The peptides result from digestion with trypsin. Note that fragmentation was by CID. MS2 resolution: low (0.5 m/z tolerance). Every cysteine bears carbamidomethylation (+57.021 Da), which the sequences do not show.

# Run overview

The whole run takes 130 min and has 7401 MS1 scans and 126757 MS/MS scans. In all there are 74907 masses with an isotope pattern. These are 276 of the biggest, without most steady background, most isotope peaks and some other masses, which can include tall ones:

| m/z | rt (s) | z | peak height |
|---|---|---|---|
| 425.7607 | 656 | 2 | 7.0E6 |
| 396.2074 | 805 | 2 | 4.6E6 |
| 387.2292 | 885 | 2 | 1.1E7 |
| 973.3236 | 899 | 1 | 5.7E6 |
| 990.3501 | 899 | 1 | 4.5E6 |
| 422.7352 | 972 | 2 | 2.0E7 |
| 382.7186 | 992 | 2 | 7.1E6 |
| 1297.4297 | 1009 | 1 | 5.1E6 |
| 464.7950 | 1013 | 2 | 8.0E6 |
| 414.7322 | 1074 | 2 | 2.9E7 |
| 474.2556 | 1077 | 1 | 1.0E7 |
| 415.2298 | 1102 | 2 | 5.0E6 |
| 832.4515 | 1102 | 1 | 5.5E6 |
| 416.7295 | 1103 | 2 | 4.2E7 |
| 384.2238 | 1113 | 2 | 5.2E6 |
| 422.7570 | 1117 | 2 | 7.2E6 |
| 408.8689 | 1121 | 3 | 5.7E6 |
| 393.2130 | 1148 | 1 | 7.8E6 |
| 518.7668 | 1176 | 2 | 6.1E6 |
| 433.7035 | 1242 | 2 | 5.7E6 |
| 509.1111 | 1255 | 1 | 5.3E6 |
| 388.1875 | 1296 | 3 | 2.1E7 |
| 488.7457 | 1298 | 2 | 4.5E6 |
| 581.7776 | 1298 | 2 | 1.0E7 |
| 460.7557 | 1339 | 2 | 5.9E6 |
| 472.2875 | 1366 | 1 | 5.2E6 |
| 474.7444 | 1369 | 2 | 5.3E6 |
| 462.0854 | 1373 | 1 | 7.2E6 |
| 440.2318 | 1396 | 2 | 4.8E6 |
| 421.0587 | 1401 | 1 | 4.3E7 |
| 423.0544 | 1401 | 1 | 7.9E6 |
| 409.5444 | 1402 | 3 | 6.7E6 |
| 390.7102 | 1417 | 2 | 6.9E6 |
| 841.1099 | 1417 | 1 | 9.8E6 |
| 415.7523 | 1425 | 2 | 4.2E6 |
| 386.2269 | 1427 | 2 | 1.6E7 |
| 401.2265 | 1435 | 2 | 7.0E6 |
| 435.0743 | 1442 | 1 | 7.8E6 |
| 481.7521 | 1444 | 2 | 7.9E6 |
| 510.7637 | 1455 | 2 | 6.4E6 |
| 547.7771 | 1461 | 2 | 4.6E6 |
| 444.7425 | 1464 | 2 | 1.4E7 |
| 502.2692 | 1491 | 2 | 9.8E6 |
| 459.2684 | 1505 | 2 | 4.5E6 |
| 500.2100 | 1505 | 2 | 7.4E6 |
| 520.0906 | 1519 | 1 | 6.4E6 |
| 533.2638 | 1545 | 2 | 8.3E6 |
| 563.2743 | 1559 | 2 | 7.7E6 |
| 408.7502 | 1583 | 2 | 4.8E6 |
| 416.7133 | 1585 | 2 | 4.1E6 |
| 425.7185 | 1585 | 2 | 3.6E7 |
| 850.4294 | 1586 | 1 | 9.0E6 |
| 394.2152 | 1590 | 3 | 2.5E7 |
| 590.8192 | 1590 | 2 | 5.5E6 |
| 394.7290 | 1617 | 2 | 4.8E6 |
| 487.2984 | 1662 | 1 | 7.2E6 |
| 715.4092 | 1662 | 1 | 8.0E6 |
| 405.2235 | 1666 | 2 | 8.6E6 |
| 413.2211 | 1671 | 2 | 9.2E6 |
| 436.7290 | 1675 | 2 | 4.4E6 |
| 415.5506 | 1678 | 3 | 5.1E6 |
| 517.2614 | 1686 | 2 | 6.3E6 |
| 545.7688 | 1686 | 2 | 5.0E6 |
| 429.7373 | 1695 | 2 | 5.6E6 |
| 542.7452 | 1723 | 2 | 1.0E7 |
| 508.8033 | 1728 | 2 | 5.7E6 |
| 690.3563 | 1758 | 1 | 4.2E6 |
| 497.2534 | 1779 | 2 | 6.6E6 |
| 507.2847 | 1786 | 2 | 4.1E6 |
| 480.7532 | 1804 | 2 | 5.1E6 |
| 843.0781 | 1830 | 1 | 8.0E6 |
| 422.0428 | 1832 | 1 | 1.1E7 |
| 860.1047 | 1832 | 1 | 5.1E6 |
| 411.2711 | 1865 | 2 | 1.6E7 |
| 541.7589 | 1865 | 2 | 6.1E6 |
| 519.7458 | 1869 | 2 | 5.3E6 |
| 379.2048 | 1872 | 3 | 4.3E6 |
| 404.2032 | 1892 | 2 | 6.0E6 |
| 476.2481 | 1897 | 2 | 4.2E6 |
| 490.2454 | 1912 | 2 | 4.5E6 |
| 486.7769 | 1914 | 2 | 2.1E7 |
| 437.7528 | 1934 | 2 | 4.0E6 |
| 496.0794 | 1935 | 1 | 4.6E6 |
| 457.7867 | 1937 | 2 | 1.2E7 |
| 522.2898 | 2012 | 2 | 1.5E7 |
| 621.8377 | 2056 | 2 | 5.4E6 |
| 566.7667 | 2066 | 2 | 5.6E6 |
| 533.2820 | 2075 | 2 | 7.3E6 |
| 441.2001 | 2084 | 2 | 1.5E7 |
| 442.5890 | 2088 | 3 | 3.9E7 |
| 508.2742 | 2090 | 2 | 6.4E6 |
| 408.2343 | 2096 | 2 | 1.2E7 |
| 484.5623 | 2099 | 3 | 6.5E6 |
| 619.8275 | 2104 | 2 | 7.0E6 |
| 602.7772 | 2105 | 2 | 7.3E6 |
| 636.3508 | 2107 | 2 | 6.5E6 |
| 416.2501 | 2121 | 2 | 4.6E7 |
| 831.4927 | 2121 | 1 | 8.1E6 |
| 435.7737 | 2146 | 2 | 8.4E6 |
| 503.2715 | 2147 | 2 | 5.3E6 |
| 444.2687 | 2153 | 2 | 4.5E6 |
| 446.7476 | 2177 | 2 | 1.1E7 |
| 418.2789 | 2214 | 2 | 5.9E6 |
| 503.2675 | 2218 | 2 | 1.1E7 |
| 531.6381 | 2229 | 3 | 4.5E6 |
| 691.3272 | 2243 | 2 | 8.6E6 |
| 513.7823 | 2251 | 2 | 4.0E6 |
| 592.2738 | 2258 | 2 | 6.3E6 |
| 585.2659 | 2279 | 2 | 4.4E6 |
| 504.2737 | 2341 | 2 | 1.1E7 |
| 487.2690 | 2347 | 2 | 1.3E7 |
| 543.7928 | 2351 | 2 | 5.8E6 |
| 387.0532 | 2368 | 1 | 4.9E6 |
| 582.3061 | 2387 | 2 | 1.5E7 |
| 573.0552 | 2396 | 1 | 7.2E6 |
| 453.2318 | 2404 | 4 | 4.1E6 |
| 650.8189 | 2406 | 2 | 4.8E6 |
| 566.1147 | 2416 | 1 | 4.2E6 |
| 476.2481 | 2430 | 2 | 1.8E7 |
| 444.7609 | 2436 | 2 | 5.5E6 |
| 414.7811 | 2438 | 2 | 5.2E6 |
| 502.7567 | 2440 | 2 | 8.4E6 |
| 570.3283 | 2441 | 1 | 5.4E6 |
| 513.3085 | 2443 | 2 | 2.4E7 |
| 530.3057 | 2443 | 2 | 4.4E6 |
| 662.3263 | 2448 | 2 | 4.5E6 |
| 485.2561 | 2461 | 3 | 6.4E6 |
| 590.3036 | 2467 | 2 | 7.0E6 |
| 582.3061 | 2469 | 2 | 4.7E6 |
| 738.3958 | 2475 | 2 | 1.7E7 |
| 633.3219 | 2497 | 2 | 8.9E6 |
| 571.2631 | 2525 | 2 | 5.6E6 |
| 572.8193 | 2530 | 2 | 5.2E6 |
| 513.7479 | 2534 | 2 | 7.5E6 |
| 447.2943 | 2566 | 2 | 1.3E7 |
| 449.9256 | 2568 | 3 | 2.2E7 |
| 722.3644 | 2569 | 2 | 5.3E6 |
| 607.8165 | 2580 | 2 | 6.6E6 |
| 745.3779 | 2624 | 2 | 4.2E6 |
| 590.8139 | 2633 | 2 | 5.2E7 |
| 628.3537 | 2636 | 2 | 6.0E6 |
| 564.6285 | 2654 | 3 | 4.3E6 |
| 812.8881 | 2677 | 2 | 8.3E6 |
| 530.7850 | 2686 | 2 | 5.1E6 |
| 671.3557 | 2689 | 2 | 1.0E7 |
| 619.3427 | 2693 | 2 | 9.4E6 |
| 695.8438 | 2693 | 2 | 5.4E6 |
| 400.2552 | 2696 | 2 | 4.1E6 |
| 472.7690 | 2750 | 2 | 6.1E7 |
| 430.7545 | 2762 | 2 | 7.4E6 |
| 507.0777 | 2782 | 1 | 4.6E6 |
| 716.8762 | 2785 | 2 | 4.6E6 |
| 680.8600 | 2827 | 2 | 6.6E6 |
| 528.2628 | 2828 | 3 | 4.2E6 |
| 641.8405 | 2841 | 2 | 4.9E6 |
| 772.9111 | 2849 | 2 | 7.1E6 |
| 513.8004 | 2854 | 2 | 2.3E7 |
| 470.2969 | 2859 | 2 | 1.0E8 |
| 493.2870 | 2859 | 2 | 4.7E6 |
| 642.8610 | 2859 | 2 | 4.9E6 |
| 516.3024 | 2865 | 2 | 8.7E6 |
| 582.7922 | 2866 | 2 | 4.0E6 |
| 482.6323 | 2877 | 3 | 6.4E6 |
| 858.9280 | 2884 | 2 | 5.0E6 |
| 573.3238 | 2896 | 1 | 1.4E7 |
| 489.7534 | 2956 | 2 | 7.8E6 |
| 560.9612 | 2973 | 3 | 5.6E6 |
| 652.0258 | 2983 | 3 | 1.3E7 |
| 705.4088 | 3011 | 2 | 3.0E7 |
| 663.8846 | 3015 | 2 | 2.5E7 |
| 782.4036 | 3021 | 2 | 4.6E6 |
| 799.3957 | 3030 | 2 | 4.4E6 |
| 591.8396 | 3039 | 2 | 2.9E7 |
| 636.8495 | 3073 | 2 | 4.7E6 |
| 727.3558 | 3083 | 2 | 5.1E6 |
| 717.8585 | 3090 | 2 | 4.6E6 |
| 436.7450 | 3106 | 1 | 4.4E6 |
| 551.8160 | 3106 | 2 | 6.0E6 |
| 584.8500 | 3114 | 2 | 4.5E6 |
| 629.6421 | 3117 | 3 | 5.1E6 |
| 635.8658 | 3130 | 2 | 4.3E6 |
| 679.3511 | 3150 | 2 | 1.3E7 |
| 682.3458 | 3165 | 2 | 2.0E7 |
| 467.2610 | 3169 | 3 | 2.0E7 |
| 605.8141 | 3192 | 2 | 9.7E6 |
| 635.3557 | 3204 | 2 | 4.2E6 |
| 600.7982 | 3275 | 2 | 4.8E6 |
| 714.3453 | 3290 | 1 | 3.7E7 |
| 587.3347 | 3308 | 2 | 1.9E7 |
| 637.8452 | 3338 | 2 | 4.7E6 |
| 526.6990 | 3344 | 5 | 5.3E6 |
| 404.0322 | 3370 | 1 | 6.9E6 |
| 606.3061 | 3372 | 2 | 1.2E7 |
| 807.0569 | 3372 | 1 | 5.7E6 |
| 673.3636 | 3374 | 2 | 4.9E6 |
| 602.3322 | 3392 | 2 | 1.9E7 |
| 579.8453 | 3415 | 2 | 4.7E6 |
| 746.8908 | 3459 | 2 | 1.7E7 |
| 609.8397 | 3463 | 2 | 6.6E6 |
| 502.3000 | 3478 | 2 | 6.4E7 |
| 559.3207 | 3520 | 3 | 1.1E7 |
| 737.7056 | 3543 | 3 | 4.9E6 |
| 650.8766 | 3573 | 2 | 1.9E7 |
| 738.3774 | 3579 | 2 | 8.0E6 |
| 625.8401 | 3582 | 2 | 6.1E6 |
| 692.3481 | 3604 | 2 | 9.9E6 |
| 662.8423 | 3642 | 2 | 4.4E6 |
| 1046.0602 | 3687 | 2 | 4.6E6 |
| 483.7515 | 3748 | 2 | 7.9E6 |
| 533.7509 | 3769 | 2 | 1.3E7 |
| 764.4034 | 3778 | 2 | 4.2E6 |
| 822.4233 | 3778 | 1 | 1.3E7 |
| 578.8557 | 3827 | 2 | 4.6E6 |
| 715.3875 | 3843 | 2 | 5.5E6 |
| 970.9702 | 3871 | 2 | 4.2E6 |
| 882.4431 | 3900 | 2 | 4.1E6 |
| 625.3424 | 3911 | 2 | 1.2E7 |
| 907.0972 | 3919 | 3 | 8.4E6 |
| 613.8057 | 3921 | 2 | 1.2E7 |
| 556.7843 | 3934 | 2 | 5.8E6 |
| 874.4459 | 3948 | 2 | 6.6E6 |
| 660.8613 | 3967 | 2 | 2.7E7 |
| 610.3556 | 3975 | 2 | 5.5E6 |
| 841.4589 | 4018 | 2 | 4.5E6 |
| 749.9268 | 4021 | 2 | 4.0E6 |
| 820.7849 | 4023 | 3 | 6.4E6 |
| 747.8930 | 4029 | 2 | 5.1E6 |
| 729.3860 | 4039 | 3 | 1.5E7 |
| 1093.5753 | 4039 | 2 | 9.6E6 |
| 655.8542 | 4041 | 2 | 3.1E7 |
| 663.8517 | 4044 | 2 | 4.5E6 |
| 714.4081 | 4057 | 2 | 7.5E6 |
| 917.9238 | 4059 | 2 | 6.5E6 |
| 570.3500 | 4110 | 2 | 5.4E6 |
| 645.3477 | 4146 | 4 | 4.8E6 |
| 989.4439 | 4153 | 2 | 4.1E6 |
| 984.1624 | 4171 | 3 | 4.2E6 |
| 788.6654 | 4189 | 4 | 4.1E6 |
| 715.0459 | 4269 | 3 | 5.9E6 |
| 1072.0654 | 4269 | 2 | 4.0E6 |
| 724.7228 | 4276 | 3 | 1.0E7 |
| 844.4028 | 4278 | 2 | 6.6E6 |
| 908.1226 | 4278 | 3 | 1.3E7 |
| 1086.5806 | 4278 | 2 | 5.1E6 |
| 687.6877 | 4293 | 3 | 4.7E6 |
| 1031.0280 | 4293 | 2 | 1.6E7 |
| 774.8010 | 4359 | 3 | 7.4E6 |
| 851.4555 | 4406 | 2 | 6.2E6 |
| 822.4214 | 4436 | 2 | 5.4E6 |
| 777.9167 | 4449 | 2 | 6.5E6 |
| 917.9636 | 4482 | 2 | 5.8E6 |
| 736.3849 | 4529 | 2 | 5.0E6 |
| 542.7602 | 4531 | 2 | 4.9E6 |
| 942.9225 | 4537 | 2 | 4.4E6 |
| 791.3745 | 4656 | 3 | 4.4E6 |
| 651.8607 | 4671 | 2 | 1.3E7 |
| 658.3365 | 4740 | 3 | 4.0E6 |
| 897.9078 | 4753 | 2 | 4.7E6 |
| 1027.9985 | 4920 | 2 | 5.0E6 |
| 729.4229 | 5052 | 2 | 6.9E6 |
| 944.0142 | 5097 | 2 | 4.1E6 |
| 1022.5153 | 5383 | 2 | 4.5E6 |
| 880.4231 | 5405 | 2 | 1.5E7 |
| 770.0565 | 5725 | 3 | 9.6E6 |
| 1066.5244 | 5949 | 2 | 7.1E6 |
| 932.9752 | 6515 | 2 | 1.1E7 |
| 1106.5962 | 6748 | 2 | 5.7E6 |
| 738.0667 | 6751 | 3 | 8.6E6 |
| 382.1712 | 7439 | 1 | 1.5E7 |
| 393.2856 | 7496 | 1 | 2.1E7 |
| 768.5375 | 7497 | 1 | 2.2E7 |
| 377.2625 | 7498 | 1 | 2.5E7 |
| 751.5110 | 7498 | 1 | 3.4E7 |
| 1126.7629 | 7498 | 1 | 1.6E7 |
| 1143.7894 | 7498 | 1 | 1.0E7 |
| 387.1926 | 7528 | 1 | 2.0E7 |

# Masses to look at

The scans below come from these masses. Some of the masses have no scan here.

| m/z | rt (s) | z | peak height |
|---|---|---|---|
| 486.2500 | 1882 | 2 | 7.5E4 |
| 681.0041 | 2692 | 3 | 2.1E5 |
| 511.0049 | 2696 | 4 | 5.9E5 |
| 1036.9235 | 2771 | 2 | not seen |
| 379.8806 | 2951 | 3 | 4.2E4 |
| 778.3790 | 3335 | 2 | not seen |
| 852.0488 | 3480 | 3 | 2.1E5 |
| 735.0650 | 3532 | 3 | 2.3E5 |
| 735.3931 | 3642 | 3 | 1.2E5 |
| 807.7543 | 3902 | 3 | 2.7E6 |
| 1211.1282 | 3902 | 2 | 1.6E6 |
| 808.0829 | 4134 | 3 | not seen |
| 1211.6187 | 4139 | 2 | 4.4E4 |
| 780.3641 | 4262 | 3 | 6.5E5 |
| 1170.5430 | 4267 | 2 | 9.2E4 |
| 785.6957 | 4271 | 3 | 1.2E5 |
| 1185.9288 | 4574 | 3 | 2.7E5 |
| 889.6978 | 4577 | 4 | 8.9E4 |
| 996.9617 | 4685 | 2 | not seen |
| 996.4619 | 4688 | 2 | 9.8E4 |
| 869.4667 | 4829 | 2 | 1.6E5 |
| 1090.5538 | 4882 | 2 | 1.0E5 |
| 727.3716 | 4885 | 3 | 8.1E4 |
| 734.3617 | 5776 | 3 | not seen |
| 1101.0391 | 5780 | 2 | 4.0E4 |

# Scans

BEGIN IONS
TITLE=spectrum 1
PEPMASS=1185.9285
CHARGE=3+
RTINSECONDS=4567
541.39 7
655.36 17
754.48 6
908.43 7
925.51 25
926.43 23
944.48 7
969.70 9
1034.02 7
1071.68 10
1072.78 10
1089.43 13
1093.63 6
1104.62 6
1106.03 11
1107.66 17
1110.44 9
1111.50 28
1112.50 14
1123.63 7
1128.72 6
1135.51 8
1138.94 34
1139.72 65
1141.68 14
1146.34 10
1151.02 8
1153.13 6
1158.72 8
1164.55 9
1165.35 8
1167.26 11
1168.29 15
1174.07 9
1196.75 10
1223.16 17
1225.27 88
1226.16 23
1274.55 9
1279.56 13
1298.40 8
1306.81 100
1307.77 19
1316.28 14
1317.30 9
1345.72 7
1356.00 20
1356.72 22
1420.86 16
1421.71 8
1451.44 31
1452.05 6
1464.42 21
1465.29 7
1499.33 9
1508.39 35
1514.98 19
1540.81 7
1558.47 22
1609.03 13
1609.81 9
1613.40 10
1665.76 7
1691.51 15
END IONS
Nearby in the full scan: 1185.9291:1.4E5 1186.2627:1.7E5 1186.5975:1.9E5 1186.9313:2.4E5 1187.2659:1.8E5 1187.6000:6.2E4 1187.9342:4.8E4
Peak annotations:
m/z 541.39: y5
m/z 655.36: y6
m/z 754.48: y7
m/z 925.51: y9
m/z 1111.50: y10
m/z 1274.55: y11
m/z 1345.72: y12
m/z 969.70: y17^2
m/z 1034.02: y18^2
m/z 1138.94: y20^2
m/z 1196.75: y21^2
m/z 1225.27: y22^2
m/z 1306.81: y23^2
m/z 1356.00: y24^2
m/z 1420.86: y25^2
m/z 1464.42: y26^2
m/z 1514.98: y27^2
m/z 1558.47: y28^2
m/z 1609.03: y29^2
m/z 1665.76: y30^2
m/z 944.48: b9
m/z 1107.66: b10
m/z 1164.55: b11
m/z 1279.56: b12
m/z 1106.03: b20^2
m/z 1141.68: b21^2
m/z 1223.16: b22^2
m/z 1316.28: b23^2
m/z 1451.44: b26^2
m/z 1508.39: b27^2
m/z 1613.40: b29^2
m/z 1691.51: b31^2
m/z 908.43: y9-NH3
m/z 1093.63: y10-H2O
m/z 1499.33: b27-H2O^2
m/z 1112.50: y10 isotope
m/z 1165.35: b11 isotope
Candidate peptides: {"ILLTSTSEVYGDPLEHPQTEAYWGNVNPIGVR": "99%"}

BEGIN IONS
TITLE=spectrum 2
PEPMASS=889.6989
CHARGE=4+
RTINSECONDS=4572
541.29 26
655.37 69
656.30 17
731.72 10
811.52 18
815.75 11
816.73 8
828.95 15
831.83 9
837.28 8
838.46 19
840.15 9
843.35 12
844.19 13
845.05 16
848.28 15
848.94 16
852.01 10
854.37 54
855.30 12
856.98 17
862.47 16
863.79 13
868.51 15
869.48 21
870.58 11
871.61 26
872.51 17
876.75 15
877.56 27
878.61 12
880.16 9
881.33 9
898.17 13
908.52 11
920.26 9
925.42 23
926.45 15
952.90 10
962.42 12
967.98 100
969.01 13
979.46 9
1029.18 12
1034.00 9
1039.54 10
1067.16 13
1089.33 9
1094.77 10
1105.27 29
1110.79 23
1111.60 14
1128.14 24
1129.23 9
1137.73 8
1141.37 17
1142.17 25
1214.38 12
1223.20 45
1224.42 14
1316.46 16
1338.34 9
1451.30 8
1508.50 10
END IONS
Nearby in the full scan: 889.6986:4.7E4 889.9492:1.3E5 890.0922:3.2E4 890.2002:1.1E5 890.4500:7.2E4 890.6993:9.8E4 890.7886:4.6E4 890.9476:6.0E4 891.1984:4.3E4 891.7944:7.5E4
The same neutral mass as scan 1, at another charge and at about the same time. The peaks in common include scan 1's b22^2, b23^2, b26^2, b27^2, y5, y6, y9 and y18^2.
Peak annotations:
m/z 541.29: y5
m/z 655.37: y6
m/z 868.51: y8
m/z 925.42: y9
m/z 1034.00: y18^2
m/z 871.61: y23^3
m/z 1223.20: b22^2
m/z 1316.46: b23^2
m/z 1451.30: b26^2
m/z 1508.50: b27^2
m/z 869.48: b16-H2O^2
m/z 656.30: y6 isotope
Candidate peptides: {"ILLTSTSEVYGDPLEHPQTEAYWGNVNPIGVR": "90%"}

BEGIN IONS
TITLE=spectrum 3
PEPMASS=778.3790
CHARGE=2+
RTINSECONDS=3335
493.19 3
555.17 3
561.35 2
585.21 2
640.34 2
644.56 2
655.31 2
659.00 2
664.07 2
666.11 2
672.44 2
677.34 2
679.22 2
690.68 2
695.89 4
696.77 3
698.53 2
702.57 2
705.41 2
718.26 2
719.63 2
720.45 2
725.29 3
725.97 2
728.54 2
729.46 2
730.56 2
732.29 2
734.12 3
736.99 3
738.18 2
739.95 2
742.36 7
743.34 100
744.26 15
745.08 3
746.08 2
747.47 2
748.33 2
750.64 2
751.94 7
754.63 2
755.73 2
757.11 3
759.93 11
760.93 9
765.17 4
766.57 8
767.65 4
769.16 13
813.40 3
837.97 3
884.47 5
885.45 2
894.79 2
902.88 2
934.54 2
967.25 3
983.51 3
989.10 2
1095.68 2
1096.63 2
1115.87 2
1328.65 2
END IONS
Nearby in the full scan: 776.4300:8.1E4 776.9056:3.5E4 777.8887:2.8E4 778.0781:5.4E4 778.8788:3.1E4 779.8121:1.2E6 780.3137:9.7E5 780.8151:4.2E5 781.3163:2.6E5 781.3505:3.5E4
Peak annotations:
m/z 585.21: y5
m/z 698.53: y6
m/z 813.40: y7
m/z 884.47: y8
m/z 983.51: y9
m/z 672.44: b6
m/z 743.34: b7
m/z 555.17: b5-H2O
m/z 725.29: b7-H2O
m/z 769.16: precursor-H2O^2
m/z 744.26: b7 isotope
m/z 885.45: y8 isotope
Candidate peptides: {"EESNLVADLPDPEK": "90%"}

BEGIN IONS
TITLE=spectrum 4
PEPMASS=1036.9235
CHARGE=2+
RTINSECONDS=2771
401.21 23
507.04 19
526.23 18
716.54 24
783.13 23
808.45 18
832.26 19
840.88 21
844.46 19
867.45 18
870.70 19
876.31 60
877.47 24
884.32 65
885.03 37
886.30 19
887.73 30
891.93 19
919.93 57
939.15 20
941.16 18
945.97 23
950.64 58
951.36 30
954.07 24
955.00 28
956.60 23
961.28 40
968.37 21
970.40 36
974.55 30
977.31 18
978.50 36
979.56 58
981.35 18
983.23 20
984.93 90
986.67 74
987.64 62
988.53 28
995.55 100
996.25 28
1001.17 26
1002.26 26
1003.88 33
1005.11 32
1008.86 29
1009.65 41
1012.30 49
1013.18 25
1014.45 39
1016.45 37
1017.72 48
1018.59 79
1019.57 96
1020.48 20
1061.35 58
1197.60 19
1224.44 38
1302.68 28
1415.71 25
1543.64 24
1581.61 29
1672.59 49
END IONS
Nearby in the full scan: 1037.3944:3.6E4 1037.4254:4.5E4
Peak annotations:
m/z 401.21: y3
m/z 876.31: y7
m/z 1061.35: y9
m/z 1224.44: y10
m/z 1581.61: y14
m/z 884.32: y15^2
m/z 919.93: y16^2
m/z 1012.30: b9
m/z 1197.60: b11
m/z 1543.64: b14
m/z 1672.59: b15
m/z 832.26: b8-NH3
m/z 877.47: y7 isotope
m/z 1013.18: b9 isotope
Candidate peptides: {"AYAWGGNEYGQCGEEPER": "99%"}

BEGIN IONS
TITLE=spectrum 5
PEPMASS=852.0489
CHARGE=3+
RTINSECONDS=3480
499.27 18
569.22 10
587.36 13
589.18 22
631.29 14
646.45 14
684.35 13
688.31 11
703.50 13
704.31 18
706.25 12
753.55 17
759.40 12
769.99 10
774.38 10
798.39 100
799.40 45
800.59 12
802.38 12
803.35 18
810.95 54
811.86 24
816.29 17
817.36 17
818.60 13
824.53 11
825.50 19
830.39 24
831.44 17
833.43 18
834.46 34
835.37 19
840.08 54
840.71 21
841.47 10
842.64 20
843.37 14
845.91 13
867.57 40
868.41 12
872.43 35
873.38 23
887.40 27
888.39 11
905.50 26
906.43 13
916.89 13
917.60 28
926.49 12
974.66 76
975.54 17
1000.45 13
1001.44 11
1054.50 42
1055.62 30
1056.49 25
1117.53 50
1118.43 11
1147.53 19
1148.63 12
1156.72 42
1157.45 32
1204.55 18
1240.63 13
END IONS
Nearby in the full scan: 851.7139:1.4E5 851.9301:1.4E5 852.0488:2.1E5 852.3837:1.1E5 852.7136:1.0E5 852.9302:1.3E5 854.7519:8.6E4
Peak annotations:
m/z 569.22: y4
m/z 706.25: y5
m/z 646.45: y10^2
m/z 753.55: y12^2
m/z 810.95: y13^2
m/z 867.57: y14^2
m/z 916.89: y15^2
m/z 974.66: y16^2
m/z 1156.72: y19^2
m/z 1147.53: b10
m/z 589.18: b5-NH3 or y9^2
m/z 845.91: precursor-H2O^3
m/z 1148.63: b10 isotope
Candidate peptides: {"QLSNYDVIDVDNDQEVHCFSR picked at isotope +1": "98%"}

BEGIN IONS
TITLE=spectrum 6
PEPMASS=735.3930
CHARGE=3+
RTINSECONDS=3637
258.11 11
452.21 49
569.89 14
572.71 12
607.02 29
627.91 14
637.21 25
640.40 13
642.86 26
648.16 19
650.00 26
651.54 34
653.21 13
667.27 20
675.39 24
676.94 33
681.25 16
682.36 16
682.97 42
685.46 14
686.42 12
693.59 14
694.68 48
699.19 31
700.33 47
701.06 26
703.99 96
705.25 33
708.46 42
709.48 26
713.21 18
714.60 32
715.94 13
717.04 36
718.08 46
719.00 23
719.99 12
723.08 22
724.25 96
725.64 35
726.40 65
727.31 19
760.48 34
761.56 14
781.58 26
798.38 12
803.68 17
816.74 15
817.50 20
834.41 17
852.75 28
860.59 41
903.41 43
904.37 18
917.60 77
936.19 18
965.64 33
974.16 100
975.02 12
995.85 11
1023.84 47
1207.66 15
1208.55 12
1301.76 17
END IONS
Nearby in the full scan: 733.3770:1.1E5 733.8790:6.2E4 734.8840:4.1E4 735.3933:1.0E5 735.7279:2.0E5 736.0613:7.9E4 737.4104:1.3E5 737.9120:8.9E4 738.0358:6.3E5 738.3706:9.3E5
Peak annotations:
m/z 648.16: y6
m/z 705.25: y7
m/z 903.41: y9
m/z 452.21: y9^2
m/z 607.02: y12^2
m/z 675.39: y13^2
m/z 703.99: y14^2
m/z 760.48: y15^2
m/z 816.74: y16^2
m/z 860.59: y17^2
m/z 917.60: y18^2
m/z 974.16: y19^2
m/z 650.00: y19^3
m/z 1023.84: y20^2
m/z 682.97: y20^3
m/z 258.11: b3
m/z 685.46: b7
m/z 798.38: b8
m/z 1301.76: b13
m/z 651.54: b13^2
m/z 700.33: b14^2
m/z 904.37: y9 isotope
Candidate peptides: {"SAVLNSLIGHPVLPTGEN[Deamidated]GATR": "90%"}

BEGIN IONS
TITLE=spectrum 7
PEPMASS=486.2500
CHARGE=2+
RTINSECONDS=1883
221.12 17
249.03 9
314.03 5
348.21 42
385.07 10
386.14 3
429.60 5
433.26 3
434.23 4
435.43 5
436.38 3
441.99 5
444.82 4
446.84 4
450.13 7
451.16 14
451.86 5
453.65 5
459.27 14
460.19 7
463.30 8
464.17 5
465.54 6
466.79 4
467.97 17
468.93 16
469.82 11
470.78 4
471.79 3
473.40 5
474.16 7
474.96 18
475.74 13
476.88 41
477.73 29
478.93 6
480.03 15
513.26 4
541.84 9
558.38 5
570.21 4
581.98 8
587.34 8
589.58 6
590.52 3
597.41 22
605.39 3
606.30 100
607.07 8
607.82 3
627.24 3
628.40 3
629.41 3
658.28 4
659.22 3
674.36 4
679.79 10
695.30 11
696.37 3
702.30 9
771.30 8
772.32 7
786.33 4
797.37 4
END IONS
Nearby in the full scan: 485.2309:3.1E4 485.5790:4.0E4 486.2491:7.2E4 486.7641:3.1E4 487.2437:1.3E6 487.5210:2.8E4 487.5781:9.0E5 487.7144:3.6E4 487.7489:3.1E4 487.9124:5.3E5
Peak annotations:
m/z 459.27: y5
m/z 587.34: y6
m/z 658.28: y7
m/z 314.03: b3
m/z 385.07: b4
m/z 513.26: b5
m/z 627.24: b7
m/z 797.37: b9
m/z 476.88: precursor-H2O^2
m/z 386.14: b4 isotope
Candidate peptides: {"[Acetyl]-AEAAQGGGLR": "98%"}

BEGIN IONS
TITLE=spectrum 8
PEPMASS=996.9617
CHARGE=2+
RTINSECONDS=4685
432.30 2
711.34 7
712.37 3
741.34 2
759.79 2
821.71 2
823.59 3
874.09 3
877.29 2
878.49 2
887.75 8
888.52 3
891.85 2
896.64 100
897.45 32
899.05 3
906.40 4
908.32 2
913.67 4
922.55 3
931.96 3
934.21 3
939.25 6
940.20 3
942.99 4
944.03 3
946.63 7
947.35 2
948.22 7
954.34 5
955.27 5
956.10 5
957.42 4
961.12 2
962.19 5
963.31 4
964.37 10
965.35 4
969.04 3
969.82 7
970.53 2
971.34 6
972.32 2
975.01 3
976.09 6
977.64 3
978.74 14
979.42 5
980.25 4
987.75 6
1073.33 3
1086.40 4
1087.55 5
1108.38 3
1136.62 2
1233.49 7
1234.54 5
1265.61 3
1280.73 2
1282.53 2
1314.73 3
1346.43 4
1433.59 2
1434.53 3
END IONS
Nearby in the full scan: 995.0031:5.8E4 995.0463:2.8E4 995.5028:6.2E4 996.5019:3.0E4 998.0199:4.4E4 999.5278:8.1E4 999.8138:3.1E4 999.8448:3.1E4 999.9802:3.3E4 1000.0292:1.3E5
Peak annotations:
m/z 432.30: y4
m/z 971.34: y8
m/z 1086.40: y9
m/z 1233.49: y10
m/z 1346.43: y11
m/z 1433.59: y12
m/z 896.64: y16^2
m/z 906.40: b9
m/z 1282.53: b12
m/z 954.34: y8-NH3
m/z 741.34: b8-H2O
m/z 887.75: y16-H2O^2 or y16-NH3^2
m/z 972.32: y8 isotope
m/z 1234.54: y10 isotope
Candidate peptides: {"LSPGGFSLFDTCYDLSGR picked at isotope +1": "99%"}

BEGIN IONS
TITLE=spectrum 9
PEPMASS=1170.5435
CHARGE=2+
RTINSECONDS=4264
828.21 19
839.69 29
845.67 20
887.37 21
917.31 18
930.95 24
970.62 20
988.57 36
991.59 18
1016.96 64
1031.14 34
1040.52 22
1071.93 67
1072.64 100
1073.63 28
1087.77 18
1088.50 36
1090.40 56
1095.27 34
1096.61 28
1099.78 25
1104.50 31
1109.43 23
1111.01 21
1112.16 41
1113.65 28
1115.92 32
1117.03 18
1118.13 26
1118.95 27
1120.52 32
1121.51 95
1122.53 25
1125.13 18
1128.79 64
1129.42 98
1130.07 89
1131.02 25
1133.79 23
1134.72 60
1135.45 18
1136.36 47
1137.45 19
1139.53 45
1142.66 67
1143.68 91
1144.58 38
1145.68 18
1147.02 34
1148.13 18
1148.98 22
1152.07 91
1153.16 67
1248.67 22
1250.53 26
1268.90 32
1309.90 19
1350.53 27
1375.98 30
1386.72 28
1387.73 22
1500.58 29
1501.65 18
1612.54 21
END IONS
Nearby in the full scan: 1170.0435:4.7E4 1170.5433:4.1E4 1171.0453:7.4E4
Peak annotations:
m/z 1121.51: y10
m/z 1386.72: y12
m/z 1500.58: y13
m/z 1090.40: b9
m/z 1122.53: y10 isotope
m/z 1387.73: y12 isotope
m/z 1501.65: y13 isotope
Candidate peptides: {"NYGFEEVNHQMAEQLAMISK picked at isotope +1": "50%"}

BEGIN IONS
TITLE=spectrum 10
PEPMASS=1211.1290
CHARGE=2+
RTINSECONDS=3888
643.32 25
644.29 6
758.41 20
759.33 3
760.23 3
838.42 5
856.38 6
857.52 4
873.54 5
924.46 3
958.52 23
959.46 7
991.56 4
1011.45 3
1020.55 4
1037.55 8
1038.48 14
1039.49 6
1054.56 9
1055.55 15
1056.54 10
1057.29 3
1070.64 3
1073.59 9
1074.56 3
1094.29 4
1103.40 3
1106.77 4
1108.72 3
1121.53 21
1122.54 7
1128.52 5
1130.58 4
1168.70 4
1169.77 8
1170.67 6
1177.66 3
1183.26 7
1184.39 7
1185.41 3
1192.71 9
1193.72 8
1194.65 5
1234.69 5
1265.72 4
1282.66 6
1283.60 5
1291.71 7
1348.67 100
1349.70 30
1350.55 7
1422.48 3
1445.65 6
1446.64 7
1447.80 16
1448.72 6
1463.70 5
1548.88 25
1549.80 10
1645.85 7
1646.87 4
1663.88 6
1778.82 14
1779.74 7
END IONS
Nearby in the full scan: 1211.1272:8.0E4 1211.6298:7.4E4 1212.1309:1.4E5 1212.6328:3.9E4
Peak annotations:
m/z 643.32: y6
m/z 758.41: y7
m/z 857.52: y8
m/z 958.52: y9
m/z 1121.53: y10
m/z 1234.69: y11
m/z 1291.71: y12
m/z 1348.67: y13
m/z 1447.80: y14
m/z 1548.88: y15
m/z 760.23: b7
m/z 1073.59: b10
m/z 1130.58: b11
m/z 1463.70: b14
m/z 1663.88: b16
m/z 1778.82: b17
m/z 856.38: b8-NH3
m/z 1055.55: b10-H2O
m/z 1282.66: b13-H2O
m/z 1445.65: b14-H2O
m/z 1446.64: b14-NH3
m/z 1645.85: b16-H2O
m/z 644.29: y6 isotope
m/z 759.33: y7 isotope
m/z 959.46: y9 isotope
m/z 1074.56: b10 isotope
m/z 1122.54: y10 isotope
m/z 1349.70: y13 isotope
m/z 1448.72: y14 isotope
m/z 1549.80: y15 isotope
m/z 1779.74: b17 isotope
Candidate peptides: {"LSTNENTLTVGGLYTVDPQTAVK": "99%"}

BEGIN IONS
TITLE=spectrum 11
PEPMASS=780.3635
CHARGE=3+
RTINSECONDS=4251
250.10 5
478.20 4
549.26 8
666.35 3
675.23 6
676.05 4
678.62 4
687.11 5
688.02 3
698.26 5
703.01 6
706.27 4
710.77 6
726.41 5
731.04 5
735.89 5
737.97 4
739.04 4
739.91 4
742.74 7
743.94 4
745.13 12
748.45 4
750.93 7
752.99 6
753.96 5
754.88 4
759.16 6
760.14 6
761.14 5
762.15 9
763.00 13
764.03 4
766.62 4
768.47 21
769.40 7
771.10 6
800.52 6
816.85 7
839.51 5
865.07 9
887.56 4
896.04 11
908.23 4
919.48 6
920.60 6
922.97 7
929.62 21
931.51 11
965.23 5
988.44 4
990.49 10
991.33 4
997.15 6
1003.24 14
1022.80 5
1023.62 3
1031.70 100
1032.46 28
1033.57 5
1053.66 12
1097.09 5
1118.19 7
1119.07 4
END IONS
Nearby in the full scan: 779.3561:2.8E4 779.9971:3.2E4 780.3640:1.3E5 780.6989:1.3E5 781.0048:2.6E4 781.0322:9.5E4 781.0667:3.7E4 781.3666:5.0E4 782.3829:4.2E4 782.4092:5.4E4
Peak annotations:
m/z 478.20: y4
m/z 549.26: y5
m/z 919.48: y8
m/z 990.49: y9
m/z 750.93: y13^2
m/z 800.52: y14^2
m/z 865.07: y15^2
m/z 929.62: y16^2
m/z 1003.24: y17^2
m/z 1031.70: y18^2
m/z 675.23: b11^2
m/z 710.77: b12^2
m/z 896.04: b15^2
m/z 931.51: b16^2
m/z 1053.66: b18^2
m/z 1097.09: b19^2
m/z 250.10: a2
m/z 991.33: y9 isotope
Candidate peptides: {"NYGFEEVNHQMAEQLAMISK": "99%"}

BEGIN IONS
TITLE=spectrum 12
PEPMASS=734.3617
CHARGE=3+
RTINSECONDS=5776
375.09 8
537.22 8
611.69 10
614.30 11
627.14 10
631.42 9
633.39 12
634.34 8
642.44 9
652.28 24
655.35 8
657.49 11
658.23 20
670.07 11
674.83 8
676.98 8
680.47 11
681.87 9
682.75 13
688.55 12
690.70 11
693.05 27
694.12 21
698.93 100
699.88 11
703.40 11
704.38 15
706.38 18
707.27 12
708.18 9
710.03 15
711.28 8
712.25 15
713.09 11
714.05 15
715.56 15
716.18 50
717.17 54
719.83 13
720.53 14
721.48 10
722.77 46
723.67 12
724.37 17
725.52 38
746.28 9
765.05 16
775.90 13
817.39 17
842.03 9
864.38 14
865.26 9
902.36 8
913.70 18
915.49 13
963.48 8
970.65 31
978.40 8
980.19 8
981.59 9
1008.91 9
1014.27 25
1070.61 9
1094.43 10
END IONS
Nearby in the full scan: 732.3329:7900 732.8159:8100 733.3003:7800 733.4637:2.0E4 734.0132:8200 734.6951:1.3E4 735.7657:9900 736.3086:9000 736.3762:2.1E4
Peak annotations:
m/z 375.09: y3
m/z 633.39: y5
m/z 746.28: y6
m/z 817.39: y7
m/z 1094.43: y9
m/z 864.38: b8
m/z 693.05: b13^2
m/z 970.65: b18^2
m/z 1014.27: b19^2
m/z 963.48: y8-NH3
m/z 865.26: b8 isotope
Candidate peptides: {"QSSLDSFVGSVNYALEELSR": "90%"}

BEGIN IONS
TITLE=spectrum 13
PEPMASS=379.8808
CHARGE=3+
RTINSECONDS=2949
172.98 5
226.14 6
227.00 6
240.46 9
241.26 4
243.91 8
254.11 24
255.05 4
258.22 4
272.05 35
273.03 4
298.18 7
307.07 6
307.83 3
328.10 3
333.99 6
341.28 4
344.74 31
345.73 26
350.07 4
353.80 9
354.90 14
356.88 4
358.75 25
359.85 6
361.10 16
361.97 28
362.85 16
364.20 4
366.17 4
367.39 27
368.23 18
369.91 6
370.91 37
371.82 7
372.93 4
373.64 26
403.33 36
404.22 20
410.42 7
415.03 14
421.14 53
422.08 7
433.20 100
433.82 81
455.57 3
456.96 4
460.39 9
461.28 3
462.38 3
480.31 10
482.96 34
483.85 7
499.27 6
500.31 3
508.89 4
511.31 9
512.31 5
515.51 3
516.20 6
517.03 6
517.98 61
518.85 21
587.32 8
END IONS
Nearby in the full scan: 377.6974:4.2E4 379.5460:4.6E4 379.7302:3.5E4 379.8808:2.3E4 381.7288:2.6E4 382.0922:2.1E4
Peak annotations:
m/z 403.33: y3
m/z 516.20: y4
m/z 482.96: y8^2
m/z 511.31: y9^2
m/z 172.98: b2
m/z 358.75: b7-H2O^2
m/z 254.11: y2-H2O or b3-H2O
m/z 272.05: y2 or b3
m/z 433.20: y7^2 or b8^2
m/z 373.64: precursor-H2O^3
Candidate peptides: {"DGVLHVIMPR picked at isotope +1": "95%"}

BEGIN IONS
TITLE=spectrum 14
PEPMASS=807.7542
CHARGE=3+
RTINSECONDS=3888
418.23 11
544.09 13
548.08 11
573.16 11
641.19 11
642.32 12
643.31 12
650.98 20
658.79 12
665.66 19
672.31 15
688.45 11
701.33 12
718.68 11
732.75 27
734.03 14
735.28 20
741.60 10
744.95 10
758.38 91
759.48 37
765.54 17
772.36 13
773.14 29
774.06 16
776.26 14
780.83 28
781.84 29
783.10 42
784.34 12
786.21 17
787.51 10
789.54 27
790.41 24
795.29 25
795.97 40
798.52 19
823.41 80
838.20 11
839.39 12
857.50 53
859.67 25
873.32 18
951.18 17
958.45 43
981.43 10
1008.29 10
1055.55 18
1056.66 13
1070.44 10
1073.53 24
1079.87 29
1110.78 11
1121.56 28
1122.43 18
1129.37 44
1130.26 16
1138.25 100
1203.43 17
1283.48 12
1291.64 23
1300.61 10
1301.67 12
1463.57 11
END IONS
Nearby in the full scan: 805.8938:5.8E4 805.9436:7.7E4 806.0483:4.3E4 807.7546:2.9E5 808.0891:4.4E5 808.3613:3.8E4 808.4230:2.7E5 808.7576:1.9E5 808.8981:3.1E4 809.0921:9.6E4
The same neutral mass as scan 10, at another charge and at about the same time. The peaks in common include that scan's b10, y6, y7, y8, y9, y10 and y12.
Peak annotations:
m/z 418.23: y4
m/z 643.31: y6
m/z 758.38: y7
m/z 857.50: y8
m/z 958.45: y9
m/z 1121.56: y10
m/z 1291.64: y12
m/z 873.32: b8
m/z 1073.53: b10
m/z 1300.61: b13
m/z 650.98: b13^2
m/z 783.10: b15^2
m/z 1138.25: b22^2
m/z 1055.55: b10-H2O
m/z 823.41: b16-H2O^2
m/z 1129.37: b22-H2O^2
m/z 759.48: y7 isotope
m/z 1056.66: b10-H2O isotope
m/z 1122.43: y10 isotope
Candidate peptides: {"LSTNENTLTVGGLYTVDPQTAVK": "90%"}

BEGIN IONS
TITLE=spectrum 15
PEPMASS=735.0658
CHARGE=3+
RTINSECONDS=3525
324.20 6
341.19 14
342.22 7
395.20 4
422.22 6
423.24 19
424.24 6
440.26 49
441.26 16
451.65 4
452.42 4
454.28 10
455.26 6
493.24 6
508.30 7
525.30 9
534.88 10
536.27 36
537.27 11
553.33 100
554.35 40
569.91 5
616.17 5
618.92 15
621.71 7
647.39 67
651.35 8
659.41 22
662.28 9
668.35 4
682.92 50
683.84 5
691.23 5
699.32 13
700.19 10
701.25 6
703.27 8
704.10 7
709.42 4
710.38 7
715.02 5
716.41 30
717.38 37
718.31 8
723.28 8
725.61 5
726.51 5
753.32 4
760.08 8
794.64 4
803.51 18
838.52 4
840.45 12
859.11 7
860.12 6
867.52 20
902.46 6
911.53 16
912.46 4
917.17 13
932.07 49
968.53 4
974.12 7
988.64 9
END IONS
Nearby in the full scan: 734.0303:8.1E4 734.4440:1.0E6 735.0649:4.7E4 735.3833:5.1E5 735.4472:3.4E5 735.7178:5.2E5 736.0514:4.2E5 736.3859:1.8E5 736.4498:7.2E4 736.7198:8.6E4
Peak annotations:
m/z 647.39: y6
m/z 902.46: y9
m/z 703.27: y14^2
m/z 760.08: y15^2
m/z 917.17: y18^2
m/z 651.35: b13^2
m/z 668.35: b7-NH3
m/z 838.52: b9-NH3
m/z 536.27: b11-H2O^2
Candidate peptides: {"SAVLNSLIGHPVLPTGENGATR": "30%"}

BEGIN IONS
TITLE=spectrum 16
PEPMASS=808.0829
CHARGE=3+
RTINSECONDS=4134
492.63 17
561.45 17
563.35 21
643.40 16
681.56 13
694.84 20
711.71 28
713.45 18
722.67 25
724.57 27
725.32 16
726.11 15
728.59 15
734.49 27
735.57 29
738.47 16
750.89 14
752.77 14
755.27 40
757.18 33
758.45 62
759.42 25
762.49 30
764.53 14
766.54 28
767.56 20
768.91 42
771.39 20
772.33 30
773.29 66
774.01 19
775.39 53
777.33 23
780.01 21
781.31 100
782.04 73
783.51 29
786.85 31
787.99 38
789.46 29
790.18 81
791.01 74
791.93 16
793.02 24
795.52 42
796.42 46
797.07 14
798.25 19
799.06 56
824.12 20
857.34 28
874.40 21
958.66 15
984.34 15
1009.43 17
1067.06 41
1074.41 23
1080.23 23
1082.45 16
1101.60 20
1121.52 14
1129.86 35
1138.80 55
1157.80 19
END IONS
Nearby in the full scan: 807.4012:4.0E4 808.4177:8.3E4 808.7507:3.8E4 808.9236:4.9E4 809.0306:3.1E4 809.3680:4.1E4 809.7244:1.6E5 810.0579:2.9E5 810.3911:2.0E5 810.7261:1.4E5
Peak annotations:
m/z 643.40: y6
m/z 758.45: y7
m/z 958.66: y9
m/z 1121.52: y10
m/z 561.45: y10^2
m/z 724.57: y14^2
m/z 775.39: y15^2
m/z 874.40: b8
m/z 1074.41: b10
m/z 783.51: b15^2
m/z 1138.80: b22^2
m/z 1129.86: b22-H2O^2
m/z 857.34: y8 or b8-NH3
m/z 759.42: y7 isotope
Candidate peptides: {"LSTN[Deamidated]ENTLTVGGLYTVDPQTAVK": "40%", "LSTNEN[Deamidated]TLTVGGLYTVDPQTAVK": "40%"}

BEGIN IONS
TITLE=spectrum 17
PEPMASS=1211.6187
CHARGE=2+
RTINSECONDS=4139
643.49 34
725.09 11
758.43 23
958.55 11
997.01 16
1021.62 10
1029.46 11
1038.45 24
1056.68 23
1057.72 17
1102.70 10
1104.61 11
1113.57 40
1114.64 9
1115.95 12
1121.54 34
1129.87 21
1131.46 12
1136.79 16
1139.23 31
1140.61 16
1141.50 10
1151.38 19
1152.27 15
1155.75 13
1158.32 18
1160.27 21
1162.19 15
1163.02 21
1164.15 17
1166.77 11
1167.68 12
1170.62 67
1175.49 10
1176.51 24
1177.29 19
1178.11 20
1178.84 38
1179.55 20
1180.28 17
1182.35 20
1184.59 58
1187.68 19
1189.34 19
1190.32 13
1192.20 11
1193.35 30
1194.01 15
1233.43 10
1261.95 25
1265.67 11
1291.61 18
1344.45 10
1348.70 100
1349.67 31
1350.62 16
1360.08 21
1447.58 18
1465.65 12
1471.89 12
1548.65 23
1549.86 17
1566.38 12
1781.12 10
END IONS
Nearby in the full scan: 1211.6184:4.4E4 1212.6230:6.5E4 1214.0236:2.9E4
Peak annotations:
m/z 643.49: y6
m/z 758.43: y7
m/z 958.55: y9
m/z 1121.54: y10
m/z 1291.61: y12
m/z 1348.70: y13
m/z 1131.46: b11
m/z 1113.57: b11-H2O
m/z 1170.62: b12-H2O
m/z 1548.65: b15-NH3 or y15
m/z 1114.64: b11-H2O isotope
m/z 1349.67: y13 isotope
Candidate peptides: {"LSTNEN[Deamidated]TLTVGGLYTVDPQTAVK": "50%", "LSTN[Deamidated]ENTLTVGGLYTVDPQTAVK": "35%"}

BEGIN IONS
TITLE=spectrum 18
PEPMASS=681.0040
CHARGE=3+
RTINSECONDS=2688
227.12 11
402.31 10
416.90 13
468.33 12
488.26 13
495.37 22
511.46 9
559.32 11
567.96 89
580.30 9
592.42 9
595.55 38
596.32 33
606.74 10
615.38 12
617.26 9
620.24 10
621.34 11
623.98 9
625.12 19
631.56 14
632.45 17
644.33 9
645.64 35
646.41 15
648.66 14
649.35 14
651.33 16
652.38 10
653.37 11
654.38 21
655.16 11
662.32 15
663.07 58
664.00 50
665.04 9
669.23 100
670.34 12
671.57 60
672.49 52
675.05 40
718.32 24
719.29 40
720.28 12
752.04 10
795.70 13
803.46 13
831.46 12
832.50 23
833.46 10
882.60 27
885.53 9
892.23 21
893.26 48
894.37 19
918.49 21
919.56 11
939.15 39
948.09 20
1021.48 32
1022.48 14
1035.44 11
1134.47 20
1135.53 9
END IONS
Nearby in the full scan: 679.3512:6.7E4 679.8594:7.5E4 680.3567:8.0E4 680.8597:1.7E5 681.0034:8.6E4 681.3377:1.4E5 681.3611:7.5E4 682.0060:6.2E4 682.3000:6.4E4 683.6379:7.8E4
Peak annotations:
m/z 468.33: y4
m/z 615.38: y5
m/z 803.46: y7
m/z 402.31: y7^2
m/z 918.49: y8
m/z 495.37: y9^2
m/z 752.04: y14^2
m/z 795.70: y15^2
m/z 595.55: y17^3
m/z 663.07: b13^2
m/z 621.34: b6-NH3
m/z 719.29: b7-H2O
m/z 832.50: b8-H2O
m/z 882.60: b17-H2O^2
m/z 939.15: b18-H2O^2
m/z 620.24: b6-H2O or b12^2
m/z 675.05: precursor-H2O^3
m/z 720.28: b7-H2O isotope
m/z 833.46: b8-H2O isotope
m/z 919.56: y8 isotope
Candidate peptides: {"EQGHSVVLSDADSTFHAIK": "99%"}

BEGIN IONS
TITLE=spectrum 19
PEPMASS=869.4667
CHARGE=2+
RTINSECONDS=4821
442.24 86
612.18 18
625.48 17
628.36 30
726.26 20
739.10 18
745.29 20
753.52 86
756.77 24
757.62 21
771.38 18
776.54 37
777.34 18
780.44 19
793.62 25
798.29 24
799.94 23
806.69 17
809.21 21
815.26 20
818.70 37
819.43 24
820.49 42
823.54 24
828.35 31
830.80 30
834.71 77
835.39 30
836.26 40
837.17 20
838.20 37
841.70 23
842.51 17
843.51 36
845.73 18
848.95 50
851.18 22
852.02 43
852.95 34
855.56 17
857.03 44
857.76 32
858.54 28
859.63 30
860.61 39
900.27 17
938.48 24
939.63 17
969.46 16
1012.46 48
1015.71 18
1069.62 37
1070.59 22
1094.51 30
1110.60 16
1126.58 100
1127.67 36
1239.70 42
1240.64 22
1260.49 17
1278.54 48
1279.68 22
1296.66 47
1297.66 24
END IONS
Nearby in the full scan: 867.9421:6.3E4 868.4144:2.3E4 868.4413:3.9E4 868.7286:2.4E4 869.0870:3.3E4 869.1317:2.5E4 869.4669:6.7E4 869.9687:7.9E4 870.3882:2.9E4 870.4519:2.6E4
Peak annotations:
m/z 442.24: y4
m/z 628.36: y6
m/z 1012.46: y9
m/z 1069.62: y10
m/z 1126.58: y11
m/z 1239.70: y12
m/z 726.26: b8
m/z 823.54: b9
m/z 1110.60: b11
m/z 1296.66: b13
m/z 860.61: precursor-H2O^2
m/z 1070.59: y10 isotope
m/z 1127.67: y11 isotope
m/z 1240.64: y12 isotope
m/z 1297.66: b13 isotope
Candidate peptides: {"DGVNLLGGPTWSVPLGR": "90%"}

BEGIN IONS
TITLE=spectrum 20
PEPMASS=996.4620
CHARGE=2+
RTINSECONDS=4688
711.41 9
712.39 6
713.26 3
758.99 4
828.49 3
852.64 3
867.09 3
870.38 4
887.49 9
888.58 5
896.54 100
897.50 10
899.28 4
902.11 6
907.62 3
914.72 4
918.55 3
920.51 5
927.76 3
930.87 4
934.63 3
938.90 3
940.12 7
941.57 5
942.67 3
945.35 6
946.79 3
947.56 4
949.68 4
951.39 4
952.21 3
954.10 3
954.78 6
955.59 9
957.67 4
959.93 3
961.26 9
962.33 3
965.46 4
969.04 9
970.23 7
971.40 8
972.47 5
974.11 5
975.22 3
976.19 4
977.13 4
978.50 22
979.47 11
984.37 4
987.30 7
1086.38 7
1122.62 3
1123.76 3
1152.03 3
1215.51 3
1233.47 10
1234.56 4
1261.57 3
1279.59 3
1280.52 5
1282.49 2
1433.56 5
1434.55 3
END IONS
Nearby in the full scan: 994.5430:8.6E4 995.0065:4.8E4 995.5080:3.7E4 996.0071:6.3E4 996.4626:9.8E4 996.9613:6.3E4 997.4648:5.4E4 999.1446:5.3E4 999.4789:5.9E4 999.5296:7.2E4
Peak annotations:
m/z 870.38: y7
m/z 971.40: y8
m/z 1086.38: y9
m/z 1233.47: y10
m/z 1433.56: y12
m/z 896.54: y16^2
m/z 1122.62: b11
m/z 1282.49: b12
m/z 1215.51: y10-H2O
m/z 887.49: y16-H2O^2
m/z 972.47: y8 isotope
m/z 1234.56: y10 isotope
m/z 1434.55: y12 isotope
Candidate peptides: {"LSPGGFSLFDTCYDLSGR": "90%"}

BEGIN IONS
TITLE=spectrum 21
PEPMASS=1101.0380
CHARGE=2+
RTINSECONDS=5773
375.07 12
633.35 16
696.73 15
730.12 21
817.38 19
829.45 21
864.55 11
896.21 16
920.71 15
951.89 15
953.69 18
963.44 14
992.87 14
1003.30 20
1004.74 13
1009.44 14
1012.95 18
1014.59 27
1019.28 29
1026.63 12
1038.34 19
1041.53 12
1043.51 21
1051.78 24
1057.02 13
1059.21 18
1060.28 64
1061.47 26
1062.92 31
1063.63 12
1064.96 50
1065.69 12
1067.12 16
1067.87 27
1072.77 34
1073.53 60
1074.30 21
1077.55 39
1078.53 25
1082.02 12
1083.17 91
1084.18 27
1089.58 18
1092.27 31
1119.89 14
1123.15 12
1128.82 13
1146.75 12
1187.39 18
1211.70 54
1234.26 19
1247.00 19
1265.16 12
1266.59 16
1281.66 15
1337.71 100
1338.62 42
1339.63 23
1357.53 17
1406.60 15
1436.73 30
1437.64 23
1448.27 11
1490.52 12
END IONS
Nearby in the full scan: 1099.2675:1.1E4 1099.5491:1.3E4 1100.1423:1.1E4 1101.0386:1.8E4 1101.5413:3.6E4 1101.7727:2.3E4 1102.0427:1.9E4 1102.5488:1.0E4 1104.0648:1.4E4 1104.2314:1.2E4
The same neutral mass as scan 12, at another charge and at about the same time. Recurring here: scan 12's b8, y3, y5 and y7.
Peak annotations:
m/z 375.07: y3
m/z 633.35: y5
m/z 817.38: y7
m/z 1337.71: y12
m/z 1436.73: y13
m/z 864.55: b8
m/z 963.44: y8-NH3
m/z 1077.55: y9-NH3
m/z 1089.58: b11-H2O
m/z 1092.27: precursor-H2O^2
m/z 1078.53: y9-NH3 isotope
m/z 1338.62: y12 isotope
Candidate peptides: {"QSSLDSFVGSVNYALEELSR": "90%"}

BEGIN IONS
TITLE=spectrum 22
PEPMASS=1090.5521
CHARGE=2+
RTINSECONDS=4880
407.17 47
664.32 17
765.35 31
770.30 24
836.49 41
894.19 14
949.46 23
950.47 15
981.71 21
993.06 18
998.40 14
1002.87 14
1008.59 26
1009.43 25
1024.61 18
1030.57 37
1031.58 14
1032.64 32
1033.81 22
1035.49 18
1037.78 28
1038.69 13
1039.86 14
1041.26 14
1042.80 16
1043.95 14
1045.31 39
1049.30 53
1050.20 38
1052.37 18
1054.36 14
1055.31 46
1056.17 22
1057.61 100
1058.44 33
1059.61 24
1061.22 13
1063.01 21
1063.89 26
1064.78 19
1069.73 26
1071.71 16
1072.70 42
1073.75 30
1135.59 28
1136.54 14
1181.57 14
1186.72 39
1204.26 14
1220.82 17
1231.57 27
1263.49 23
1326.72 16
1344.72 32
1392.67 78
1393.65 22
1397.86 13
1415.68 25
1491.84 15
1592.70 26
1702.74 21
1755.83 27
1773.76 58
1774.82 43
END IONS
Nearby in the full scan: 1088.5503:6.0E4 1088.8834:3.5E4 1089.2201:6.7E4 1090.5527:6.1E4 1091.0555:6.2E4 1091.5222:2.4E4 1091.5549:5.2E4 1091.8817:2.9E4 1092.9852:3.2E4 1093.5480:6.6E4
Peak annotations:
m/z 407.17: y3
m/z 664.32: y6
m/z 765.35: y7
m/z 836.49: y8
m/z 949.46: y9
m/z 1135.59: y10
m/z 1263.49: y11
m/z 1392.67: y12
m/z 1491.84: y13
m/z 1592.70: y14
m/z 1055.31: y18^2
m/z 1045.31: b9
m/z 1231.57: b10
m/z 1344.72: b11
m/z 1415.68: b12
m/z 1702.74: b15
m/z 1773.76: b16
m/z 770.30: b7-H2O
m/z 1326.72: b11-H2O
m/z 1755.83: b16-H2O
m/z 950.47: y9 isotope
m/z 1136.54: y10 isotope
m/z 1393.65: y12 isotope
m/z 1774.82: b16 isotope
Candidate peptides: {"AQQLFTVEQWLATDAAPYK": "99%"}

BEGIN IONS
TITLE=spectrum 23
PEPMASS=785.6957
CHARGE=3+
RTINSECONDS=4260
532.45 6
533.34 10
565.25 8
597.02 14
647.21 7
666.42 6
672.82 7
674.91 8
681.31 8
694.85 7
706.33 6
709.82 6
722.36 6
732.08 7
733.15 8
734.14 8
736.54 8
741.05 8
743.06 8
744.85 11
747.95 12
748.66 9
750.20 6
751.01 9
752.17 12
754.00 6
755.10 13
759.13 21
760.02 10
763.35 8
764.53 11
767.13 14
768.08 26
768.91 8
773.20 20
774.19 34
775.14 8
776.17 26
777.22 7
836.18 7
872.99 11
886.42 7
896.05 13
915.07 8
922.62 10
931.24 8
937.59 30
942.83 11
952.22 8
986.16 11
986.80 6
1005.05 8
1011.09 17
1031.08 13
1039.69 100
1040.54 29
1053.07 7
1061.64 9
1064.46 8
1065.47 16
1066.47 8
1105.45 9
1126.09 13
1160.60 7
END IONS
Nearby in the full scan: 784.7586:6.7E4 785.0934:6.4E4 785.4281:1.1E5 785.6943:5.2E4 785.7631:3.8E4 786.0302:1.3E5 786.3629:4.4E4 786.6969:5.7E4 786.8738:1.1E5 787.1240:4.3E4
Relative to scan 11, the neutral mass is about 16.00 Da heavier. The peaks in common include that scan's b15^2. Moved by the same mass, divided by the ion's charge: that scan's b18^2 to 1061.64, b19^2 to 1105.45, y5 to 565.25, y13^2 to 759.13, y15^2 to 872.99.
Peak annotations:
m/z 565.25: y5
m/z 759.13: y13^2
m/z 872.99: y15^2
m/z 937.59: y16^2
m/z 1011.09: y17^2
m/z 1039.69: y18^2
m/z 747.95: y19^3
m/z 896.05: b15^2
m/z 1005.05: b17^2
m/z 1061.64: b18^2
m/z 1105.45: b19^2
m/z 722.36: b6-H2O
m/z 922.62: b16-H2O^2
Candidate peptides: {"NYGFEEVNHQMAEQLAM[Oxidation]ISK": "90%", "NYGFEEVNHQM[Oxidation]AEQLAMISK": "5%"}

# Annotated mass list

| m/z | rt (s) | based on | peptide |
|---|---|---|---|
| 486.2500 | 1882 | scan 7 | [Acetyl]-AEAAQGGGLR |
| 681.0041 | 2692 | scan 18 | EQGHSVVLSDADSTFHAIK |
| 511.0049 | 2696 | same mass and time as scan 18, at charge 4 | EQGHSVVLSDADSTFHAIK |
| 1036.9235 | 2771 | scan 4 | AYAWGGNEYGQCGEEPER |
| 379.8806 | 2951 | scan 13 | DGVLHVIMPR picked at isotope +1 |
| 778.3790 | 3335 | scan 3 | EESNLVADLPDPEK |
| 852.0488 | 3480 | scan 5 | QLSNYDVIDVDNDQEVHCFSR picked at isotope +1 |
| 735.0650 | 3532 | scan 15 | SAVLNSLIGHPVLPTGENGATR (only a guess) |
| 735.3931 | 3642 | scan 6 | SAVLNSLIGHPVLPTGEN[Deamidated]GATR |
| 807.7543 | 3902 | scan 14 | LSTNENTLTVGGLYTVDPQTAVK |
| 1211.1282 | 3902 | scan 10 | LSTNENTLTVGGLYTVDPQTAVK |
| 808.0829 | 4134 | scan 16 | LSTN[Deamidated]ENTLTVGGLYTVDPQTAVK (only a guess) |
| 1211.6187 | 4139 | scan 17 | LSTNEN[Deamidated]TLTVGGLYTVDPQTAVK (site uncertain) |
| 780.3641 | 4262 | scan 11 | NYGFEEVNHQMAEQLAMISK |
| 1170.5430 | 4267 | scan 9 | NYGFEEVNHQMAEQLAMISK picked at isotope +1 (only a guess) |
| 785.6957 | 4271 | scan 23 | NYGFEEVNHQMAEQLAM[Oxidation]ISK (site uncertain) |
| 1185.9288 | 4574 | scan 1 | ILLTSTSEVYGDPLEHPQTEAYWGNVNPIGVR |
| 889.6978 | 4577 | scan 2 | ILLTSTSEVYGDPLEHPQTEAYWGNVNPIGVR |
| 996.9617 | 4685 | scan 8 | LSPGGFSLFDTCYDLSGR picked at isotope +1 |
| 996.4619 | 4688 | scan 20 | LSPGGFSLFDTCYDLSGR |
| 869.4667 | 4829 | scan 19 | DGVNLLGGPTWSVPLGR |
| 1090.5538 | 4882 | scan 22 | AQQLFTVEQWLATDAAPYK |
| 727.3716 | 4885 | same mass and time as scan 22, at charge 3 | AQQLFTVEQWLATDAAPYK |
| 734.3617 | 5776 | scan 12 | QSSLDSFVGSVNYALEELSR |
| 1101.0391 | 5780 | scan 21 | QSSLDSFVGSVNYALEELSR |